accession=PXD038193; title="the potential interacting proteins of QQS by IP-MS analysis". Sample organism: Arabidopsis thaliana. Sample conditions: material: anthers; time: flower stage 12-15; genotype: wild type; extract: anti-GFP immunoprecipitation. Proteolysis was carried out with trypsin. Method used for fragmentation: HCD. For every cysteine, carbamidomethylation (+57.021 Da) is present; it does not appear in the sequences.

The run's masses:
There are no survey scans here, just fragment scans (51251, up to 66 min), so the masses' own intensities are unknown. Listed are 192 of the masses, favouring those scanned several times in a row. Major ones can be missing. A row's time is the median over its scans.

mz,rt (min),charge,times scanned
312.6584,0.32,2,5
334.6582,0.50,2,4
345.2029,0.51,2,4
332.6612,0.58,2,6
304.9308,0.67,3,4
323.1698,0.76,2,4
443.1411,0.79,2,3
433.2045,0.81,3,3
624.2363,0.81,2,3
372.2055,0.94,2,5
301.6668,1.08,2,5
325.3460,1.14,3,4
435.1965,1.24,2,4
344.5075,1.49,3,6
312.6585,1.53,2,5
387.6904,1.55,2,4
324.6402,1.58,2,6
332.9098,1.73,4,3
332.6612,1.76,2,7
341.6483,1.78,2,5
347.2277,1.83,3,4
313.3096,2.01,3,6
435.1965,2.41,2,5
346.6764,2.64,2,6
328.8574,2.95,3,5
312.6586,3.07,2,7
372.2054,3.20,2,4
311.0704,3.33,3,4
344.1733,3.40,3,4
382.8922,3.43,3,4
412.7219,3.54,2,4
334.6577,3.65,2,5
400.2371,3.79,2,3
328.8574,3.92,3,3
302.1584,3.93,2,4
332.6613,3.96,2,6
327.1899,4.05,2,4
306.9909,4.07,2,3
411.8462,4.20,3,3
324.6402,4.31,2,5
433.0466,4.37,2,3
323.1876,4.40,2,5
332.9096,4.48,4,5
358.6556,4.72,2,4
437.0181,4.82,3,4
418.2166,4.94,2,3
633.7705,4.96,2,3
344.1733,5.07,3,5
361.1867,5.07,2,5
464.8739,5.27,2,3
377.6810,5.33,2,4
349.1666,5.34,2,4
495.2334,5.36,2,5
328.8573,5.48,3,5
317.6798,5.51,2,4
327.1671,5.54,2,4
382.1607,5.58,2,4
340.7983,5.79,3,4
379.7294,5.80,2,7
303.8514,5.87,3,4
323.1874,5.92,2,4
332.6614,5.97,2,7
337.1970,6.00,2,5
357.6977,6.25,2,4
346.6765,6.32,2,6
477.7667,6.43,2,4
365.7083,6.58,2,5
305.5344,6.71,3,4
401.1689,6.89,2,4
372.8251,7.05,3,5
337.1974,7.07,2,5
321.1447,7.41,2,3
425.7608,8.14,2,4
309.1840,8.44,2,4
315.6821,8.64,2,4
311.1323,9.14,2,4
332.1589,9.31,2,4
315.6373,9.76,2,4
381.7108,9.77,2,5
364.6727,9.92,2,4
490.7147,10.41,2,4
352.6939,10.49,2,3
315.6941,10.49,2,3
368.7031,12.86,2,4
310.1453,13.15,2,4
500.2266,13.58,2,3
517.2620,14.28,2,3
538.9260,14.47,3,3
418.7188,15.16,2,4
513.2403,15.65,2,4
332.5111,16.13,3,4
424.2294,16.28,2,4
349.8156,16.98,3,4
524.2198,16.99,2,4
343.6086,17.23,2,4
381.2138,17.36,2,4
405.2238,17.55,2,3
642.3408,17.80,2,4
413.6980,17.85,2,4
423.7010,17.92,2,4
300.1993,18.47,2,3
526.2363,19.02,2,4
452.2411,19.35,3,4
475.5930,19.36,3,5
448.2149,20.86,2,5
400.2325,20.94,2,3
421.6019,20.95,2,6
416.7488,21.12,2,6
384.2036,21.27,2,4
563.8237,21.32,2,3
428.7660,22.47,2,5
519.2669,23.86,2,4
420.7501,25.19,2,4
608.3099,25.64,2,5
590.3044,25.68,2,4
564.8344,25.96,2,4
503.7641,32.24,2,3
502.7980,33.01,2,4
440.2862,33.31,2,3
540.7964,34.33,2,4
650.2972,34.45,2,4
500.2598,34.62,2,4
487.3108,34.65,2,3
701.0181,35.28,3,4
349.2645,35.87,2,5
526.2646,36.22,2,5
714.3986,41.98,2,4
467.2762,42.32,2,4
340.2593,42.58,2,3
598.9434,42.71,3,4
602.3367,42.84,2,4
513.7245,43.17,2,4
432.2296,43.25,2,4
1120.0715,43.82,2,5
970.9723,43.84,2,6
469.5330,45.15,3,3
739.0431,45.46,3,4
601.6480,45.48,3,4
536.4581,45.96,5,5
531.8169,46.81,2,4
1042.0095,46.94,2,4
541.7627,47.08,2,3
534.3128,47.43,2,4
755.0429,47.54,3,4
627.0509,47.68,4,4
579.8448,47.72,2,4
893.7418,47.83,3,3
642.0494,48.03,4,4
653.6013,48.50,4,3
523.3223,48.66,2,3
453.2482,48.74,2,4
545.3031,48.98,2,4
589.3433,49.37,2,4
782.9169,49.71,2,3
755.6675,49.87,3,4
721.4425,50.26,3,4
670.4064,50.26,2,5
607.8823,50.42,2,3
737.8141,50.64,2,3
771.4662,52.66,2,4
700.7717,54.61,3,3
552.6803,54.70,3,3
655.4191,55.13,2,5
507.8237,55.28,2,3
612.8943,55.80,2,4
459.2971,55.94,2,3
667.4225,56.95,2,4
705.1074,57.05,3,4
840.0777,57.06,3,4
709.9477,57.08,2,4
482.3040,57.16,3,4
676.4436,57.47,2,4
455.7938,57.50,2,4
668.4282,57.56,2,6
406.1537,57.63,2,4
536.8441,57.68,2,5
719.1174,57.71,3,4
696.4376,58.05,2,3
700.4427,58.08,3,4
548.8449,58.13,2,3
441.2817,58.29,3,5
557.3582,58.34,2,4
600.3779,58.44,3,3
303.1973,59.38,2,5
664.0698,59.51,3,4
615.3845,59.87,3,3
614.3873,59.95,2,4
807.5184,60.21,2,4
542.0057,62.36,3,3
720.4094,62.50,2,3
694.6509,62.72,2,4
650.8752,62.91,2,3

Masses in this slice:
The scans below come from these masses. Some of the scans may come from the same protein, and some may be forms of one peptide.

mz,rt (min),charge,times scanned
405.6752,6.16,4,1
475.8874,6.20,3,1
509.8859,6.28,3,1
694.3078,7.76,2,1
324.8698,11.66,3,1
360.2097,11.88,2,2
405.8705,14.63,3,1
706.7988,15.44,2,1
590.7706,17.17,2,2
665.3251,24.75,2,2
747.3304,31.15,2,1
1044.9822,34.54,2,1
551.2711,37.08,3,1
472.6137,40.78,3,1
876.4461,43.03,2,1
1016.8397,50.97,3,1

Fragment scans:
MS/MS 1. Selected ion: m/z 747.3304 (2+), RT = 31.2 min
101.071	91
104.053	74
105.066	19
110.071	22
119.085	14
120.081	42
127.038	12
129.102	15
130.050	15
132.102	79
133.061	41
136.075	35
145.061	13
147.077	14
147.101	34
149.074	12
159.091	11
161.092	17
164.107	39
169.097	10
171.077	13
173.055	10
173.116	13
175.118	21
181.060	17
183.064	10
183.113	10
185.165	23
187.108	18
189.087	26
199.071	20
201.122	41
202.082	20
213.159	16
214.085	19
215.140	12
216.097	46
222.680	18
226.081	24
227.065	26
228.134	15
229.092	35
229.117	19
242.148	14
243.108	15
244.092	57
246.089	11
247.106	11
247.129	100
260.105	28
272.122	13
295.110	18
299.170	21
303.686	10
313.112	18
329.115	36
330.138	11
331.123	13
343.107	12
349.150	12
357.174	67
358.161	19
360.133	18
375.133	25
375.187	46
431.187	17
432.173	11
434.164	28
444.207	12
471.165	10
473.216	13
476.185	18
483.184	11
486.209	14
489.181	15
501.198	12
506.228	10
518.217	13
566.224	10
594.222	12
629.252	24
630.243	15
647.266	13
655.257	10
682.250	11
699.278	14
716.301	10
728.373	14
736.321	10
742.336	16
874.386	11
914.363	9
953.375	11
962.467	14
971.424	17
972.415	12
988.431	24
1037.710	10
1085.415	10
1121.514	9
Proposed peptides:
1. TSQNSELNNMQDL [99%]
Marked peaks: 101.071 is immonium Q, 104.053 is immonium M, 132.102 is y1, 161.092 is a2, 171.077 is b2-H2O, 189.087 is b2, 229.117 is y2-H2O, 247.129 is y2, 313.112 is internal NSE-H2O, 330.138 is internal SQN, 331.123 is internal NSE, 357.174 is y3-H2O, 358.161 is y3-NH3, 360.133 is internal NNM, 375.133 is internal MQD, 375.187 is y3, 431.187 is b4, 444.207 is internal NSEL, 473.216 is internal LNNM, 501.198 is b5-NH3, 506.228 is y4, 518.217 is b5, 629.252 is b6-H2O, 647.266 is b6, 716.301 is y6-H2O, 742.336 is b7-H2O, 874.386 is b8, 988.431 is b9

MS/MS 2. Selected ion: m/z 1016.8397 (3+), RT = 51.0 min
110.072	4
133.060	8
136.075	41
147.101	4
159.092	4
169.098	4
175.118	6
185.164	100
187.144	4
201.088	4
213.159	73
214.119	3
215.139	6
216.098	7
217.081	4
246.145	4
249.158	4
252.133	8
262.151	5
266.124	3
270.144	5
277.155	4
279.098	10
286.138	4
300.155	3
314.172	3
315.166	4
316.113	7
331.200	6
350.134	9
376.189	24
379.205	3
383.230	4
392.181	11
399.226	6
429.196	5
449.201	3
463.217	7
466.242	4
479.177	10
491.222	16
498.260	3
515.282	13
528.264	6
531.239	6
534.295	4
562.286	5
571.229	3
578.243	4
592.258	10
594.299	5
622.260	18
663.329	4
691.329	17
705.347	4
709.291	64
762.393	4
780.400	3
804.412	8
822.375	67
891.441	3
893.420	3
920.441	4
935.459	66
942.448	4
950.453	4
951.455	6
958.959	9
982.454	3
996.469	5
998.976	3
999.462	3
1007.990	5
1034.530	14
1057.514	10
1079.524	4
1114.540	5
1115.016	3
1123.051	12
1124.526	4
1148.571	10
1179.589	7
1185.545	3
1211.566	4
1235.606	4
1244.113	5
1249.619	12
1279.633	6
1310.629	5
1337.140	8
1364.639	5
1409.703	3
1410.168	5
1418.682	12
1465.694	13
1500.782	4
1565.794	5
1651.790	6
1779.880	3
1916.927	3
Proposed peptides:
1. VLYDAEISQIHQSVTDTNVILSMDNSR [99%]
Marked peaks: 110.072 is immonium H, 136.075 is immonium Y, 175.118 is y1, 185.164 is a2, 201.088 is internal AE, 213.159 is b2, 214.119 is internal NV, 216.098 is internal SQ, 217.081 is internal TD, 249.158 is internal LY-CO, 262.151 is y2, 266.124 is internal HQ, 277.155 is internal LY, 279.098 is internal YD, 314.172 is internal AEI, 315.166 is internal QSV, 316.113 is internal DAE, 350.134 is internal YDA, 376.189 is y3, 379.205 is internal QIH, 392.181 is internal LYD, 429.196 is internal DAEI, 463.217 is internal LYDA, 466.242 is internal SQIH, 479.177 is internal YDAE, 491.222 is y4, 534.295 is a5, 562.286 is b5, 622.260 is y5, 663.329 is a6, 691.329 is b6, 709.291 is y6, 804.412 is b7, 822.375 is y7, 891.441 is b8, 935.459 is y8, 942.448 is b17-NH3^2, 950.453 is y17-NH3^2, 958.959 is y17^2, 998.976 is b18-H2O^2, 999.462 is b18-NH3^2, 1007.990 is b18^2, 1034.530 is y9, 1057.514 is b19^2, 1079.524 is y19^2, 1114.540 is y20-NH3^2, 1123.051 is y20^2, 1148.571 is y10, 1179.589 is y21^2, 1235.606 is y22-NH3^2, 1244.113 is y22^2, 1249.619 is y11, 1279.633 is b23^2, 1337.140 is b24^2, 1364.639 is y12, 1410.168 is y25-NH3^2, 1418.682 is y25^2, 1465.694 is y13, 1565.794 is b14-H2O, 1651.790 is y15, 1916.927 is y17

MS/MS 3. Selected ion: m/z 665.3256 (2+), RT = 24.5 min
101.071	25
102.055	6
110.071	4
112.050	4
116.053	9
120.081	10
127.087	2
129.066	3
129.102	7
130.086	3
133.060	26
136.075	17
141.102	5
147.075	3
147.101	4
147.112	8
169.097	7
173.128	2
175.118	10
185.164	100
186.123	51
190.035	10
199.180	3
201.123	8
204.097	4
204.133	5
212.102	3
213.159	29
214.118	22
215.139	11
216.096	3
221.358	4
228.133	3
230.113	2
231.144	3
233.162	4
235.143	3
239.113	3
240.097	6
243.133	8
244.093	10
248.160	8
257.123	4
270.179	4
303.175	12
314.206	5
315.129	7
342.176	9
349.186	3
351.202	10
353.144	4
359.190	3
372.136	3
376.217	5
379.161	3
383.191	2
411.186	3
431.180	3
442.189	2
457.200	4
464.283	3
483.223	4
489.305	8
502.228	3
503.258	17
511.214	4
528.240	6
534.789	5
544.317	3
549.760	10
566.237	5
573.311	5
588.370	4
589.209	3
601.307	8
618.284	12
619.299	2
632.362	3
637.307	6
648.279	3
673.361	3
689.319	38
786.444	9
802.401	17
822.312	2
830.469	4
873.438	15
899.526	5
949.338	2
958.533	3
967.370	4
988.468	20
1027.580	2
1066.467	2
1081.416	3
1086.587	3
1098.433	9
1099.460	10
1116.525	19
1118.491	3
Proposed peptides:
1. NVQDAIADAEQR [99%]
Marked peaks: 101.071 is immonium Q, 102.055 is immonium E, 175.118 is y1, 186.123 is a2, 214.118 is b2, 303.175 is y2, 315.129 is internal QDA, 342.176 is b3, 457.200 is b4, 503.258 is y4, 511.214 is b5-NH3, 528.240 is b5, 549.760 is y10-H2O^2, 618.284 is y5, 689.319 is y6, 802.401 is y7, 873.438 is y8, 988.468 is y9, 1116.525 is y10

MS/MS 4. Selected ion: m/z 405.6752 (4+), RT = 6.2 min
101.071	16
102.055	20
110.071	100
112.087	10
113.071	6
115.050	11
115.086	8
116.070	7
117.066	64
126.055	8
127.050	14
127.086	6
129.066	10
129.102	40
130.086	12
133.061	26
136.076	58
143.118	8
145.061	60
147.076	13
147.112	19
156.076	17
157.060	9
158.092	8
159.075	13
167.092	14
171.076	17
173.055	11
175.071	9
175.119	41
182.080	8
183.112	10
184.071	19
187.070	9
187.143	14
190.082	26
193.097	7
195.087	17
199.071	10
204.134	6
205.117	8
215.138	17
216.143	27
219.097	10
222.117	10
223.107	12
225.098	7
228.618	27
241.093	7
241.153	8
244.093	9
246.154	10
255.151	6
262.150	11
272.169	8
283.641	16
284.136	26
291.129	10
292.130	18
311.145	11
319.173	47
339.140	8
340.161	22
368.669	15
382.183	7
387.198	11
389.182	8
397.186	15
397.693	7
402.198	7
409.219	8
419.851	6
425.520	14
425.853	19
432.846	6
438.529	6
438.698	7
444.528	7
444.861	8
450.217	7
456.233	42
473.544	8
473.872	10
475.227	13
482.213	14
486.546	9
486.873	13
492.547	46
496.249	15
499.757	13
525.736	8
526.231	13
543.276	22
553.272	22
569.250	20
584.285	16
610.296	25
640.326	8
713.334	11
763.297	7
Proposed peptides:
1. GSGSGHSSSYEQHGSR [99%]
Marked peaks: 101.071 is immonium Q, 102.055 is immonium E, 110.071 is immonium H, 112.087 is immonium R-NH3, 117.066 is a2, 127.050 is b2-H2O, 136.076 is immonium Y, 145.061 is b2, 147.076 is internal SS-CO, 157.060 is internal SS-H2O, 158.092 is y1-NH3, 167.092 is internal GH-CO, 175.071 is internal SS, 175.119 is y1, 184.071 is b3-H2O, 195.087 is internal GH, 225.098 is internal HS, 228.618 is y4^2, 262.150 is y2, 283.641 is y5-H2O^2, 284.136 is y5-NH3^2, 319.173 is y3, 339.140 is internal GSGH, 425.520 is y11^3, 425.853 is y11^3 M+1, 438.698 is y7^2, 444.528 is y12^3, 444.861 is y12^3 M+1, 456.233 is y4, 473.544 is y13^3, 482.213 is y8^2, 492.547 is y14^3, 525.736 is y9^2, 569.250 is y10^2, 584.285 is y5, 713.334 is y6

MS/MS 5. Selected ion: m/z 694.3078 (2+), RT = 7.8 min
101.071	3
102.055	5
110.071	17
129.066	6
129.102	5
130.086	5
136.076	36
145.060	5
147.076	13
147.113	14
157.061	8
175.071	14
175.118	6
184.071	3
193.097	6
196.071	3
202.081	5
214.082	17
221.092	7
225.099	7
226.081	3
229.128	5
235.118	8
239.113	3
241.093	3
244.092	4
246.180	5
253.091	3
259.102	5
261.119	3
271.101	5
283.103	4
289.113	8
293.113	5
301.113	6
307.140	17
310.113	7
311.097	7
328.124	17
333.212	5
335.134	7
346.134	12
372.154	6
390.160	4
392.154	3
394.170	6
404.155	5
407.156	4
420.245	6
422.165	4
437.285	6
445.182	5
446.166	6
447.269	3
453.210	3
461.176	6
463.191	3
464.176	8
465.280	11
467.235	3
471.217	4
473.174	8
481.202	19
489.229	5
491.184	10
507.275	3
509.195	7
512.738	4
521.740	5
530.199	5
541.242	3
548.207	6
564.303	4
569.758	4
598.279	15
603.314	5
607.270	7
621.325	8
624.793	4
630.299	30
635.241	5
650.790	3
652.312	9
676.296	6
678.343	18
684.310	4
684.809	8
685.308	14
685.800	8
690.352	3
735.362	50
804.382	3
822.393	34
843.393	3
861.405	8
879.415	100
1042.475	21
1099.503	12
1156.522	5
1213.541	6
Proposed peptides:
1. SSGGGYGSGGGGSSSVK [99%]
Marked peaks: 129.102 is y1-H2O, 130.086 is y1-NH3, 136.076 is immonium Y, 145.060 is internal SG, 147.076 is a2, 147.113 is y1, 157.061 is b2-H2O, 175.071 is b2, 184.071 is internal SGG-H2O, 193.097 is internal GY-CO, 202.081 is internal SGG, 214.082 is b3-H2O, 221.092 is internal GY, 246.180 is y2, 259.102 is internal SGGG, 261.119 is a4, 271.101 is b4-H2O, 289.113 is b4, 328.124 is b5-H2O, 333.212 is y3, 335.134 is internal GGGY, 346.134 is b5, 420.245 is y4, 481.202 is a6, 491.184 is b6-H2O, 507.275 is y5, 509.195 is b6, 512.738 is y12-H2O^2, 521.740 is y12^2, 541.242 is y13-H2O^2, 548.207 is b7-H2O, 564.303 is y6, 569.758 is y14-H2O^2, 603.314 is y7-H2O, 607.270 is y15^2, 621.325 is y7, 635.241 is b8-H2O, 650.790 is y16^2, 678.343 is y8, 685.308 is precursor-H2O^2, 685.800 is precursor-NH3^2, 735.362 is y9, 804.382 is y10-H2O, 822.393 is y10, 861.405 is y11-H2O, 879.415 is y11, 1042.475 is y12, 1099.503 is y13, 1156.522 is y14, 1213.541 is y15

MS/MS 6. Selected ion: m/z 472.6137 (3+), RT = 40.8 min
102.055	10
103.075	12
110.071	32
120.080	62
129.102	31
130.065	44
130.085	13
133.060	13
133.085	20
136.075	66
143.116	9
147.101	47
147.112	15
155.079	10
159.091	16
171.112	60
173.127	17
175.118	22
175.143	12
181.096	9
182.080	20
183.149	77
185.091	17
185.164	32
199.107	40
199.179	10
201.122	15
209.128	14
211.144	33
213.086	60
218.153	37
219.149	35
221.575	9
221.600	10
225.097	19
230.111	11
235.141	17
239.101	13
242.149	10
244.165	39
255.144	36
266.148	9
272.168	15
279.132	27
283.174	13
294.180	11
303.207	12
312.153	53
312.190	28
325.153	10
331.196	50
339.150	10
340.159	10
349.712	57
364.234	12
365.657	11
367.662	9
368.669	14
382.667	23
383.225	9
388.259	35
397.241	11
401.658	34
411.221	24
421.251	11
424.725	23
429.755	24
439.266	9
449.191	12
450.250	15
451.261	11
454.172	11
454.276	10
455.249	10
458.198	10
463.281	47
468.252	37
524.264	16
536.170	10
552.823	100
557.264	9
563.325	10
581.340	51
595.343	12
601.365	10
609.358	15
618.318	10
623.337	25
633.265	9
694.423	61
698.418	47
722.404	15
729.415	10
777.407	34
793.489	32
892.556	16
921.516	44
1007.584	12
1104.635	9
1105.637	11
Proposed peptides:
1. TPLPDVVIIHSPK [99%]
Marked peaks: 110.071 is immonium H, 129.102 is y1-H2O, 130.085 is y1-NH3, 147.112 is y1, 171.112 is a2, 181.096 is b2-H2O, 199.107 is b2, 244.165 is y2, 294.180 is b3-H2O, 312.153 is internal PDV, 312.190 is b3, 331.196 is y3, 364.234 is internal IIH, 411.221 is internal PDVV, 451.261 is internal IIHS, 468.252 is y4, 524.264 is b5, 552.823 is y10^2, 563.325 is y5-H2O, 581.340 is y5, 595.343 is a6, 609.358 is y11^2, 623.337 is b6, 694.423 is y6, 722.404 is b7, 793.489 is y7, 892.556 is y8, 1007.584 is y9, 1104.635 is y10, 1105.637 is y10 M+1

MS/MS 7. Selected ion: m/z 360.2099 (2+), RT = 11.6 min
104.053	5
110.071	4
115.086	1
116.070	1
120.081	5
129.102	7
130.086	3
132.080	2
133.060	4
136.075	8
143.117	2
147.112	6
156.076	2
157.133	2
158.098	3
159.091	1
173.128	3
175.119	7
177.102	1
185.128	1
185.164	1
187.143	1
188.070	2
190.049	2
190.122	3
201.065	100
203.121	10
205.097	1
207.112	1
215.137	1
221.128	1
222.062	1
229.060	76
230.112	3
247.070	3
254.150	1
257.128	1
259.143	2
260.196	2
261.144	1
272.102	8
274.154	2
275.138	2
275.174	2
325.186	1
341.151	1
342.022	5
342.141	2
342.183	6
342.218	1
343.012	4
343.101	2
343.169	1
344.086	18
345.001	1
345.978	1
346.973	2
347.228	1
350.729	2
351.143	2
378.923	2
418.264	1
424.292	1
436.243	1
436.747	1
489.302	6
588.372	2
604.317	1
Proposed peptides:
1. MVAASKL [85%]
Marked peaks: 104.053 is immonium M, 203.121 is a2, 260.196 is y2, 347.228 is y3, 418.264 is y4, 489.302 is y5, 588.372 is y6

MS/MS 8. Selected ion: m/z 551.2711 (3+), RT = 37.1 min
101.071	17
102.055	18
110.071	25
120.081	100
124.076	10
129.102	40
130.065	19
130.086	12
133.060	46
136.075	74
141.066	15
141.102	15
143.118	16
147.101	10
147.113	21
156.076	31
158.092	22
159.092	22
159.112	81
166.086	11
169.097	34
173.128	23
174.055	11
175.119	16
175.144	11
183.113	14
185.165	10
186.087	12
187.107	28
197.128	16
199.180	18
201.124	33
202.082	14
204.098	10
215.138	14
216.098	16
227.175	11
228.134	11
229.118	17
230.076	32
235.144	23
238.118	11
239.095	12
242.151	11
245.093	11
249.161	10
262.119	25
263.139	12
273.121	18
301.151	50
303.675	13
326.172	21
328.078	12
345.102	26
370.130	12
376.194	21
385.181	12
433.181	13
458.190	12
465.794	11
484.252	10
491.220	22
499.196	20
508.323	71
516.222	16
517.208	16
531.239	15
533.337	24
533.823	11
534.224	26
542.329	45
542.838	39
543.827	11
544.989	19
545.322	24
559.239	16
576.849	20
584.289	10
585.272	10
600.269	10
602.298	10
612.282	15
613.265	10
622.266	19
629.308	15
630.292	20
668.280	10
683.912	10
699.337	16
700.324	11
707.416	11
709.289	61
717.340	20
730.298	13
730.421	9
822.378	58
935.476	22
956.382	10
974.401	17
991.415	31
Against scan 2, this peptide measures about 1396.71 Da lighter. Recurring here: scan 2's y1, y3, y4, y5, y6 and y7.
Proposed peptides:
1. SVTDTNVILSMDNSR [99%]
Marked peaks: 158.092 is y1-NH3, 159.112 is a2, 169.097 is b2-H2O, 175.119 is y1, 187.107 is b2, 376.194 is y3, 491.220 is y4, 600.269 is b6-H2O, 622.266 is y5, 699.337 is b7-H2O, 709.289 is y6, 717.340 is b7, 822.378 is y7

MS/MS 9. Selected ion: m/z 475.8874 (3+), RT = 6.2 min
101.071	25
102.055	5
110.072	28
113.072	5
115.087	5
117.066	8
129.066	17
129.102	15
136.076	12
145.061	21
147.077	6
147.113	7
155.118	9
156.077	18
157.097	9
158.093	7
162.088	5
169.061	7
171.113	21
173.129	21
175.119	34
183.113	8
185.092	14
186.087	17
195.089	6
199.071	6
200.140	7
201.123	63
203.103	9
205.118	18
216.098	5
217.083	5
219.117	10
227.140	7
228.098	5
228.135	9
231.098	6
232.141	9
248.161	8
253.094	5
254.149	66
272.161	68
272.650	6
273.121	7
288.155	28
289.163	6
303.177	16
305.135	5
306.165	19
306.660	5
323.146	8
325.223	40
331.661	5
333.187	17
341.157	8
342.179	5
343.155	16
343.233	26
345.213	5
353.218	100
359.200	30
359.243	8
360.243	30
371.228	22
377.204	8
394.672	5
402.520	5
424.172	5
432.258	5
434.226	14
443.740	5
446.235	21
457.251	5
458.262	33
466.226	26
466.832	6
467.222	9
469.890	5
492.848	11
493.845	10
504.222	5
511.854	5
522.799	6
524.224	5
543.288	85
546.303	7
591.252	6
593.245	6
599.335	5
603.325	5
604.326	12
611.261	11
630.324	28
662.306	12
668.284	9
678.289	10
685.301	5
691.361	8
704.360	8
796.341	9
Proposed peptides:
1. GQHGSGSGQSPSPSR [99%]
Marked peaks: 101.071 is immonium Q, 110.072 is immonium H, 158.093 is a2, 169.061 is b2-NH3, 175.119 is y1, 186.087 is b2, 273.121 is internal SGQ, 305.135 is b3-H2O, 306.660 is y6-H2O^2, 323.146 is b3, 342.179 is y3-NH3, 359.200 is y3, 446.235 is y4, 469.890 is precursor-H2O^3, 524.224 is b6, 543.288 is y5, 593.245 is b7-H2O, 611.261 is b7, 630.324 is y6, 668.284 is b8, 796.341 is b9

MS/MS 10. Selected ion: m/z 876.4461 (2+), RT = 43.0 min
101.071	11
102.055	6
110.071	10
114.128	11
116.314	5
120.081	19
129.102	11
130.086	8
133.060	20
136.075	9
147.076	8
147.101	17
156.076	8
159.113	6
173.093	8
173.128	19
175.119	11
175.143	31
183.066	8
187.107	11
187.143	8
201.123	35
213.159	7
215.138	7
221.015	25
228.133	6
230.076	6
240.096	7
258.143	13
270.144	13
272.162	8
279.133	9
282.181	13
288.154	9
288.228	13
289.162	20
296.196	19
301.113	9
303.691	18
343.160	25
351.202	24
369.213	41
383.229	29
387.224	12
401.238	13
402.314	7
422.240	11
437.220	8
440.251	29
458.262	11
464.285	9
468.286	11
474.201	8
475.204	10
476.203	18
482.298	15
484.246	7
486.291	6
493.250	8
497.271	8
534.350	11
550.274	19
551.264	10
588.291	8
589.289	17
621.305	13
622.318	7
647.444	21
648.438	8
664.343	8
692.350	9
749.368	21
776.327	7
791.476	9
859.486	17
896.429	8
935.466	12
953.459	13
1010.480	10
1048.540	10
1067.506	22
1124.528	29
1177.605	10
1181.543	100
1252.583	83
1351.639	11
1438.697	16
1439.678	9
Proposed peptides:
1. ISISVAGGGGGFGAAGGFGGR [99%]
Marked peaks: 120.081 is immonium F, 159.113 is internal SV-CO, 173.128 is a2, 175.119 is y1, 187.107 is internal SV, 201.123 is b2, 228.133 is internal VAG, 258.143 is internal SVA, 270.144 is internal SIS-H2O, 288.154 is internal SIS, 289.162 is y3, 296.196 is b3-H2O, 383.229 is b4-H2O, 387.224 is internal SISV, 401.238 is b4, 482.298 is b5-H2O, 493.250 is y5, 550.274 is y6, 621.305 is y7, 692.350 is y8, 749.368 is y9, 896.429 is y10, 953.459 is y11, 1010.480 is y12, 1067.506 is y13, 1124.528 is y14, 1181.543 is y15, 1252.583 is y16, 1351.639 is y17, 1438.697 is y18

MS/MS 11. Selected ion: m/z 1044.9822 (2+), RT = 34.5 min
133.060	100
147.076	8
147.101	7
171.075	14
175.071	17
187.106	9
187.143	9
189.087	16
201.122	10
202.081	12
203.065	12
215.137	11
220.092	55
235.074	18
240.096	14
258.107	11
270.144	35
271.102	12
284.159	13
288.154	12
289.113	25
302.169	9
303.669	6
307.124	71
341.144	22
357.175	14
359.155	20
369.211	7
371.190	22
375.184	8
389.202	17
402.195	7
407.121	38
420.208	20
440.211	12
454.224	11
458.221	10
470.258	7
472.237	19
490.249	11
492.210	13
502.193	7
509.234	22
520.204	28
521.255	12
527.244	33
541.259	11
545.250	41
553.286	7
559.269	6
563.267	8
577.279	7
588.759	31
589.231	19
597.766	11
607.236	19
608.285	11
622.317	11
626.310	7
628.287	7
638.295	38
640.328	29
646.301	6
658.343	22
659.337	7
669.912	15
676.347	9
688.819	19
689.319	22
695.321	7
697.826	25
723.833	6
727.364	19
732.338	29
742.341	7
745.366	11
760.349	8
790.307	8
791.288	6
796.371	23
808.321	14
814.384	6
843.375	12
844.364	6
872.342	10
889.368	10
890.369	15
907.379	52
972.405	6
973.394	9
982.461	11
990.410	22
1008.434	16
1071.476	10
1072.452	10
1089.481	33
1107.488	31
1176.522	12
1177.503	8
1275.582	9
Proposed peptides:
1. M(ox)SGDLSSNVTVSVTSSTISSN [99%]
Marked peaks: 133.060 is y1, 147.076 is internal SS-CO, 171.075 is b2-CH4SO, 175.071 is internal SS, 187.106 is internal VS, 187.143 is internal TI-CO, 189.087 is internal TS, 201.122 is internal LS, 202.081 is y2-H2O, 203.065 is y2-NH3, 215.137 is internal TI, 220.092 is y2, 235.074 is b2, 270.144 is internal LSS-H2O, 284.159 is internal STI-H2O, 288.154 is internal LSS, 289.113 is y3-H2O, 302.169 is internal STI, 307.124 is y3, 375.184 is internal SVTS, 389.202 is internal SSTI, 402.195 is y4-H2O, 407.121 is b4, 420.208 is y4, 492.210 is a5, 502.193 is b5-H2O, 520.204 is b5, 521.255 is y5, 589.231 is b6-H2O, 607.236 is b6, 608.285 is y6, 695.321 is y7, 790.307 is b8-H2O, 791.288 is b8-NH3, 796.371 is y8, 808.321 is b8, 889.368 is b9-H2O, 907.379 is b9, 982.461 is y10, 990.410 is b10-H2O, 1008.434 is b10, 1089.481 is b11-H2O, 1107.488 is b11, 1176.522 is b12-H2O, 1177.503 is b12-NH3, 1275.582 is b13-H2O

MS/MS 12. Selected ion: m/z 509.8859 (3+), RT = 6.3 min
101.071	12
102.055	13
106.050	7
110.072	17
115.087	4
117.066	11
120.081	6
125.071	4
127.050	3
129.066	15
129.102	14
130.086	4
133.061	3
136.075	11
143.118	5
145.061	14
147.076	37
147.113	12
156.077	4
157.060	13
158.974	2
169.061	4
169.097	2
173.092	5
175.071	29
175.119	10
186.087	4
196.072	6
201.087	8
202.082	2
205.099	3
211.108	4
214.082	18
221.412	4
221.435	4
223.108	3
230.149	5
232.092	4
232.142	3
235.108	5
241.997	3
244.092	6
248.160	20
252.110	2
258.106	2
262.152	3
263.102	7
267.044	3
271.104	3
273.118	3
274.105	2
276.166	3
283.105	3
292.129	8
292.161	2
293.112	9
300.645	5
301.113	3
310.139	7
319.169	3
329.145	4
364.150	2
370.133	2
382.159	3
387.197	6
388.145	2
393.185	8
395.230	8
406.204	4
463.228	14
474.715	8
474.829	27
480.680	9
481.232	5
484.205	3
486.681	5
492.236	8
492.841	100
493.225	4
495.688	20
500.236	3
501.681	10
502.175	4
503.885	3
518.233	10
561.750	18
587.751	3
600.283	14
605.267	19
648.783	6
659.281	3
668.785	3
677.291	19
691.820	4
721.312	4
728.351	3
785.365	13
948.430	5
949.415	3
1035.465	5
Proposed peptides:
1. SSGSSSSYGQHGSGSR [99%]
Marked peaks: 101.071 is immonium Q, 110.072 is immonium H, 136.075 is immonium Y, 147.076 is a2, 157.060 is b2-H2O, 175.071 is b2, 175.119 is y1, 202.082 is internal GSG, 214.082 is b3-H2O, 223.108 is y5-H2O^2, 232.092 is b3, 262.152 is y2, 292.129 is y6-NH3^2, 300.645 is y6^2, 301.113 is b4-H2O, 319.169 is y3, 388.145 is b5-H2O, 393.185 is y8^2, 406.204 is y4, 463.228 is y5, 474.715 is y9^2, 503.885 is precursor-H2O^3, 518.233 is y10^2, 561.750 is y11^2, 600.283 is y6, 605.267 is y12^2, 648.783 is y13^2, 668.785 is y14-NH3^2, 677.291 is y14^2, 728.351 is y7, 785.365 is y8, 948.430 is y9, 1035.465 is y10

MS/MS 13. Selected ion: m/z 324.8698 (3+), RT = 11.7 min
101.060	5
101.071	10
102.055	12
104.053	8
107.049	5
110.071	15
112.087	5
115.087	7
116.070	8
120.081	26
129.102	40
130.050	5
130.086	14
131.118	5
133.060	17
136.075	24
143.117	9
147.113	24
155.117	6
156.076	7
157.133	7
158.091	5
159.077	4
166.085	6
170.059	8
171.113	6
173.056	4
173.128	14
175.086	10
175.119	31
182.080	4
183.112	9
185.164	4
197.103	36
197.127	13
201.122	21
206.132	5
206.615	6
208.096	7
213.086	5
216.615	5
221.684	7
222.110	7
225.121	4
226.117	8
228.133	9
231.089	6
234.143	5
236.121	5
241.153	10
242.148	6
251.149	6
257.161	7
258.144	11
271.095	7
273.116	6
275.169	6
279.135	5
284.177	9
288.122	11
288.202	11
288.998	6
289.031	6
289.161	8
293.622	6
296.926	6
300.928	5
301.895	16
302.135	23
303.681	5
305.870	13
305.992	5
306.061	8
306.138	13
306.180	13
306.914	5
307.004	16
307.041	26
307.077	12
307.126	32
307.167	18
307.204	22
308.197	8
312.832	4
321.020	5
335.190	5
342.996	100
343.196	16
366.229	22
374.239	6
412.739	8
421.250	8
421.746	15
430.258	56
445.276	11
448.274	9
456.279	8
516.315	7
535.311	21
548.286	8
Proposed peptides:
1. KDVIAAVQK selected as M+1 [90%]
Marked peaks: 101.071 is immonium Q, 129.102 is y1-H2O, 130.086 is y1-NH3, 147.113 is y1, 226.117 is b2-H2O, 257.161 is y2-H2O, 258.144 is y2-NH3, 275.169 is y2, 343.196 is b3, 374.239 is y3, 445.276 is y4, 456.279 is b4, 516.315 is y5

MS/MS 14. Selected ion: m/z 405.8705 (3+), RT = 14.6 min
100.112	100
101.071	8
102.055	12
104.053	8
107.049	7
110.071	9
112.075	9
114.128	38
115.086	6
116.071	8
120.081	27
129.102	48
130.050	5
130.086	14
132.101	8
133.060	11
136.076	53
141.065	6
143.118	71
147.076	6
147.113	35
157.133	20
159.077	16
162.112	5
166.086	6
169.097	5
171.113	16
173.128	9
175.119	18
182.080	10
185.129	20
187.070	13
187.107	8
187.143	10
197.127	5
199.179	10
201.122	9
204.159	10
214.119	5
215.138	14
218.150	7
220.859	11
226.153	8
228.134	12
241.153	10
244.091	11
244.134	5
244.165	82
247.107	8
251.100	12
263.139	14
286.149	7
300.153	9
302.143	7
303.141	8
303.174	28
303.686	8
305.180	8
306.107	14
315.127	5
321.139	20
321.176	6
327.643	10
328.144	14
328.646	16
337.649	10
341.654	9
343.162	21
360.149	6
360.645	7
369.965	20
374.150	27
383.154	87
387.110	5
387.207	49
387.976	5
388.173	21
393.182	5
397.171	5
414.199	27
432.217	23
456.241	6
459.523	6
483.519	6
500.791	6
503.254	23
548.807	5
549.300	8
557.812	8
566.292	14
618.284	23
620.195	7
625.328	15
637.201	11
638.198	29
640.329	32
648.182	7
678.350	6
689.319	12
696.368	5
Against scan 3, this peptide measures about 114.05 Da lighter. The peaks in common include that scan's y1, y2, y4, y5 and y6. Moved by the same mass: scan 3's b3 to 228.134 (b2 here), b4 to 343.162 (b3 here), b5 to 414.199 (b4 here).
Proposed peptides:
1. VQDAIADAEQR [90%]
Marked peaks: 101.071 is immonium Q, 102.055 is immonium E, 175.119 is y1, 228.134 is b2, 286.149 is y2-NH3, 303.174 is y2, 343.162 is b3, 397.171 is b4-NH3, 414.199 is b4, 432.217 is y3, 503.254 is y4, 618.284 is y5, 689.319 is y6

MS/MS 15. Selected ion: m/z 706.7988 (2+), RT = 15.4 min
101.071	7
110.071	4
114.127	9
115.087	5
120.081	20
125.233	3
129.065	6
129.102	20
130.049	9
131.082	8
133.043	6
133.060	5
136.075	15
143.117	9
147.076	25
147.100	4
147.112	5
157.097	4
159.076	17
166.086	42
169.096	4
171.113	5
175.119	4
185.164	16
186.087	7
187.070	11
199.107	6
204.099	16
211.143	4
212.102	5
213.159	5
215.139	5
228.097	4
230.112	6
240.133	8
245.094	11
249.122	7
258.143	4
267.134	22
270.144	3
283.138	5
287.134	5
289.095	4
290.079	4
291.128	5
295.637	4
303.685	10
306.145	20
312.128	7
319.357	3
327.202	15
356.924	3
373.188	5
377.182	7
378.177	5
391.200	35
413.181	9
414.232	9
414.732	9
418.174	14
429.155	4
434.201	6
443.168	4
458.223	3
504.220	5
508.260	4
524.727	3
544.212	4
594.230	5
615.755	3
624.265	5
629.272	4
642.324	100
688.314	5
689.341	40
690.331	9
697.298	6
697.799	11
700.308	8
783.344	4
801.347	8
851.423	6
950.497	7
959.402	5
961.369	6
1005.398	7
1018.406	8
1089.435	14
Proposed peptides:
1. KECPNATCGAGTF [99%]
Marked peaks: 120.081 is immonium F, 133.043 is immonium C(cam), 166.086 is y1, 186.087 is internal GAG, 212.102 is internal AGT-H2O, 230.112 is internal AGT, 240.133 is b2-H2O, 249.122 is y2-H2O, 258.143 is b2, 267.134 is y2, 283.138 is internal PNA, 287.134 is internal NAT, 289.095 is internal CGA, 306.145 is y3-H2O, 377.182 is y4-H2O, 418.174 is b3, 434.201 is y5-H2O, 443.168 is internal CPNA, 594.230 is y6-H2O, 615.755 is b12-NH3^2, 624.265 is b12^2, 629.272 is b5, 697.799 is precursor-H2O^2, 700.308 is b6, 783.344 is b7-H2O, 801.347 is b7, 961.369 is b8, 1018.406 is b9, 1089.435 is b10

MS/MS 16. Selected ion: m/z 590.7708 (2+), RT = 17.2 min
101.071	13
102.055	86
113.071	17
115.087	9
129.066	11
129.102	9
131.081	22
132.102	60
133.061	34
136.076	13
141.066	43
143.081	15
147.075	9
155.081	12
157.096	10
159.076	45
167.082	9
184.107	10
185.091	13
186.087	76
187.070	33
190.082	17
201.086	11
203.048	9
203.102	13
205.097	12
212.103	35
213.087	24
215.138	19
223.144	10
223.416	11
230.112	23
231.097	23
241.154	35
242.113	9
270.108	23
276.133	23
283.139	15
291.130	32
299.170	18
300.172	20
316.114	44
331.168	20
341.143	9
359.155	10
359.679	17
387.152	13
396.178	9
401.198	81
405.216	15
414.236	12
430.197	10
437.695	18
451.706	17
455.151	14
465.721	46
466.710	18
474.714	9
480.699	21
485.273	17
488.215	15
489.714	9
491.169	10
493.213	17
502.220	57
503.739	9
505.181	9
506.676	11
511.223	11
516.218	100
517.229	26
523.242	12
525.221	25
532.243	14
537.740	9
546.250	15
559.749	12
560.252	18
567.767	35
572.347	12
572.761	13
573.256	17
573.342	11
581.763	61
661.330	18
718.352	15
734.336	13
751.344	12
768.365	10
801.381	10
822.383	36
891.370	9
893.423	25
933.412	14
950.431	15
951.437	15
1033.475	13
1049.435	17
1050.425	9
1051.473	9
Proposed peptides: no peptide assigned

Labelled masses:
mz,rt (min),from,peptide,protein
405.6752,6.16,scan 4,GSGSGHSSSYEQHGSR,"HRNR of Homo sapiens, a contaminant"
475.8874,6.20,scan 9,GQHGSGSGQSPSPSR,"HRNR of Homo sapiens, a contaminant"
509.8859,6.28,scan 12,SSGSSSSYGQHGSGSR,"HRNR of Homo sapiens, a contaminant"
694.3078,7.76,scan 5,SSGGGYGSGGGGSSSVK,"KRT2 of Homo sapiens (or a close relative), a contaminant"
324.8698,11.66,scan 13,KDVIAAVQK selected as M+1,NUCL1
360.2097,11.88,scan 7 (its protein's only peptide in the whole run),MVAASKL,ATPC (rests on one peptide)
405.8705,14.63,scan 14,VQDAIADAEQR,"KRT2 of Homo sapiens (or a close relative), a contaminant"
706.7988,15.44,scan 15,KECPNATCGAGTF,RPS27AB (or a close relative)
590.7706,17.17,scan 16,unassigned,-
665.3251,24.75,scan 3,NVQDAIADAEQR,"KRT2 of Homo sapiens (or a close relative), a contaminant"
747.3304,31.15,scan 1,TSQNSELNNMQDL,"KRT2 of Homo sapiens (or a close relative), a contaminant"
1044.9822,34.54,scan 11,M(ox)SGDLSSNVTVSVTSSTISSN,"KRT2 of Homo sapiens (or a close relative), a contaminant"
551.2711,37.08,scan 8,SVTDTNVILSMDNSR,"KRT2 of Homo sapiens (or a close relative), a contaminant"
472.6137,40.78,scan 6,TPLPDVVIIHSPK,RPS3B
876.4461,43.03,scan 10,ISISVAGGGGGFGAAGGFGGR,"KRT2 of Homo sapiens (or a close relative), a contaminant"
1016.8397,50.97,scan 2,VLYDAEISQIHQSVTDTNVILSMDNSR,"KRT2 of Homo sapiens (or a close relative), a contaminant"

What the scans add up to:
- Scans 1, 2, 3, 5, 8, 10, 11 and 14: 8 peptides of Keratin, type II cytoskeletal 2 epidermal (KRT2, P35908, Homo sapiens), a common contaminant. These scans cover residues 72-92, 248-260, 315-341, 419-430, 491-511 and 607-623 of its 639 residues.
- Scans 4, 9 and 12: 3 peptides of Hornerin (HRNR, Q86YZ3, Homo sapiens), a common contaminant. These scans cover residues 276-291, 948-963 and 997-1011 of its 2850 residues.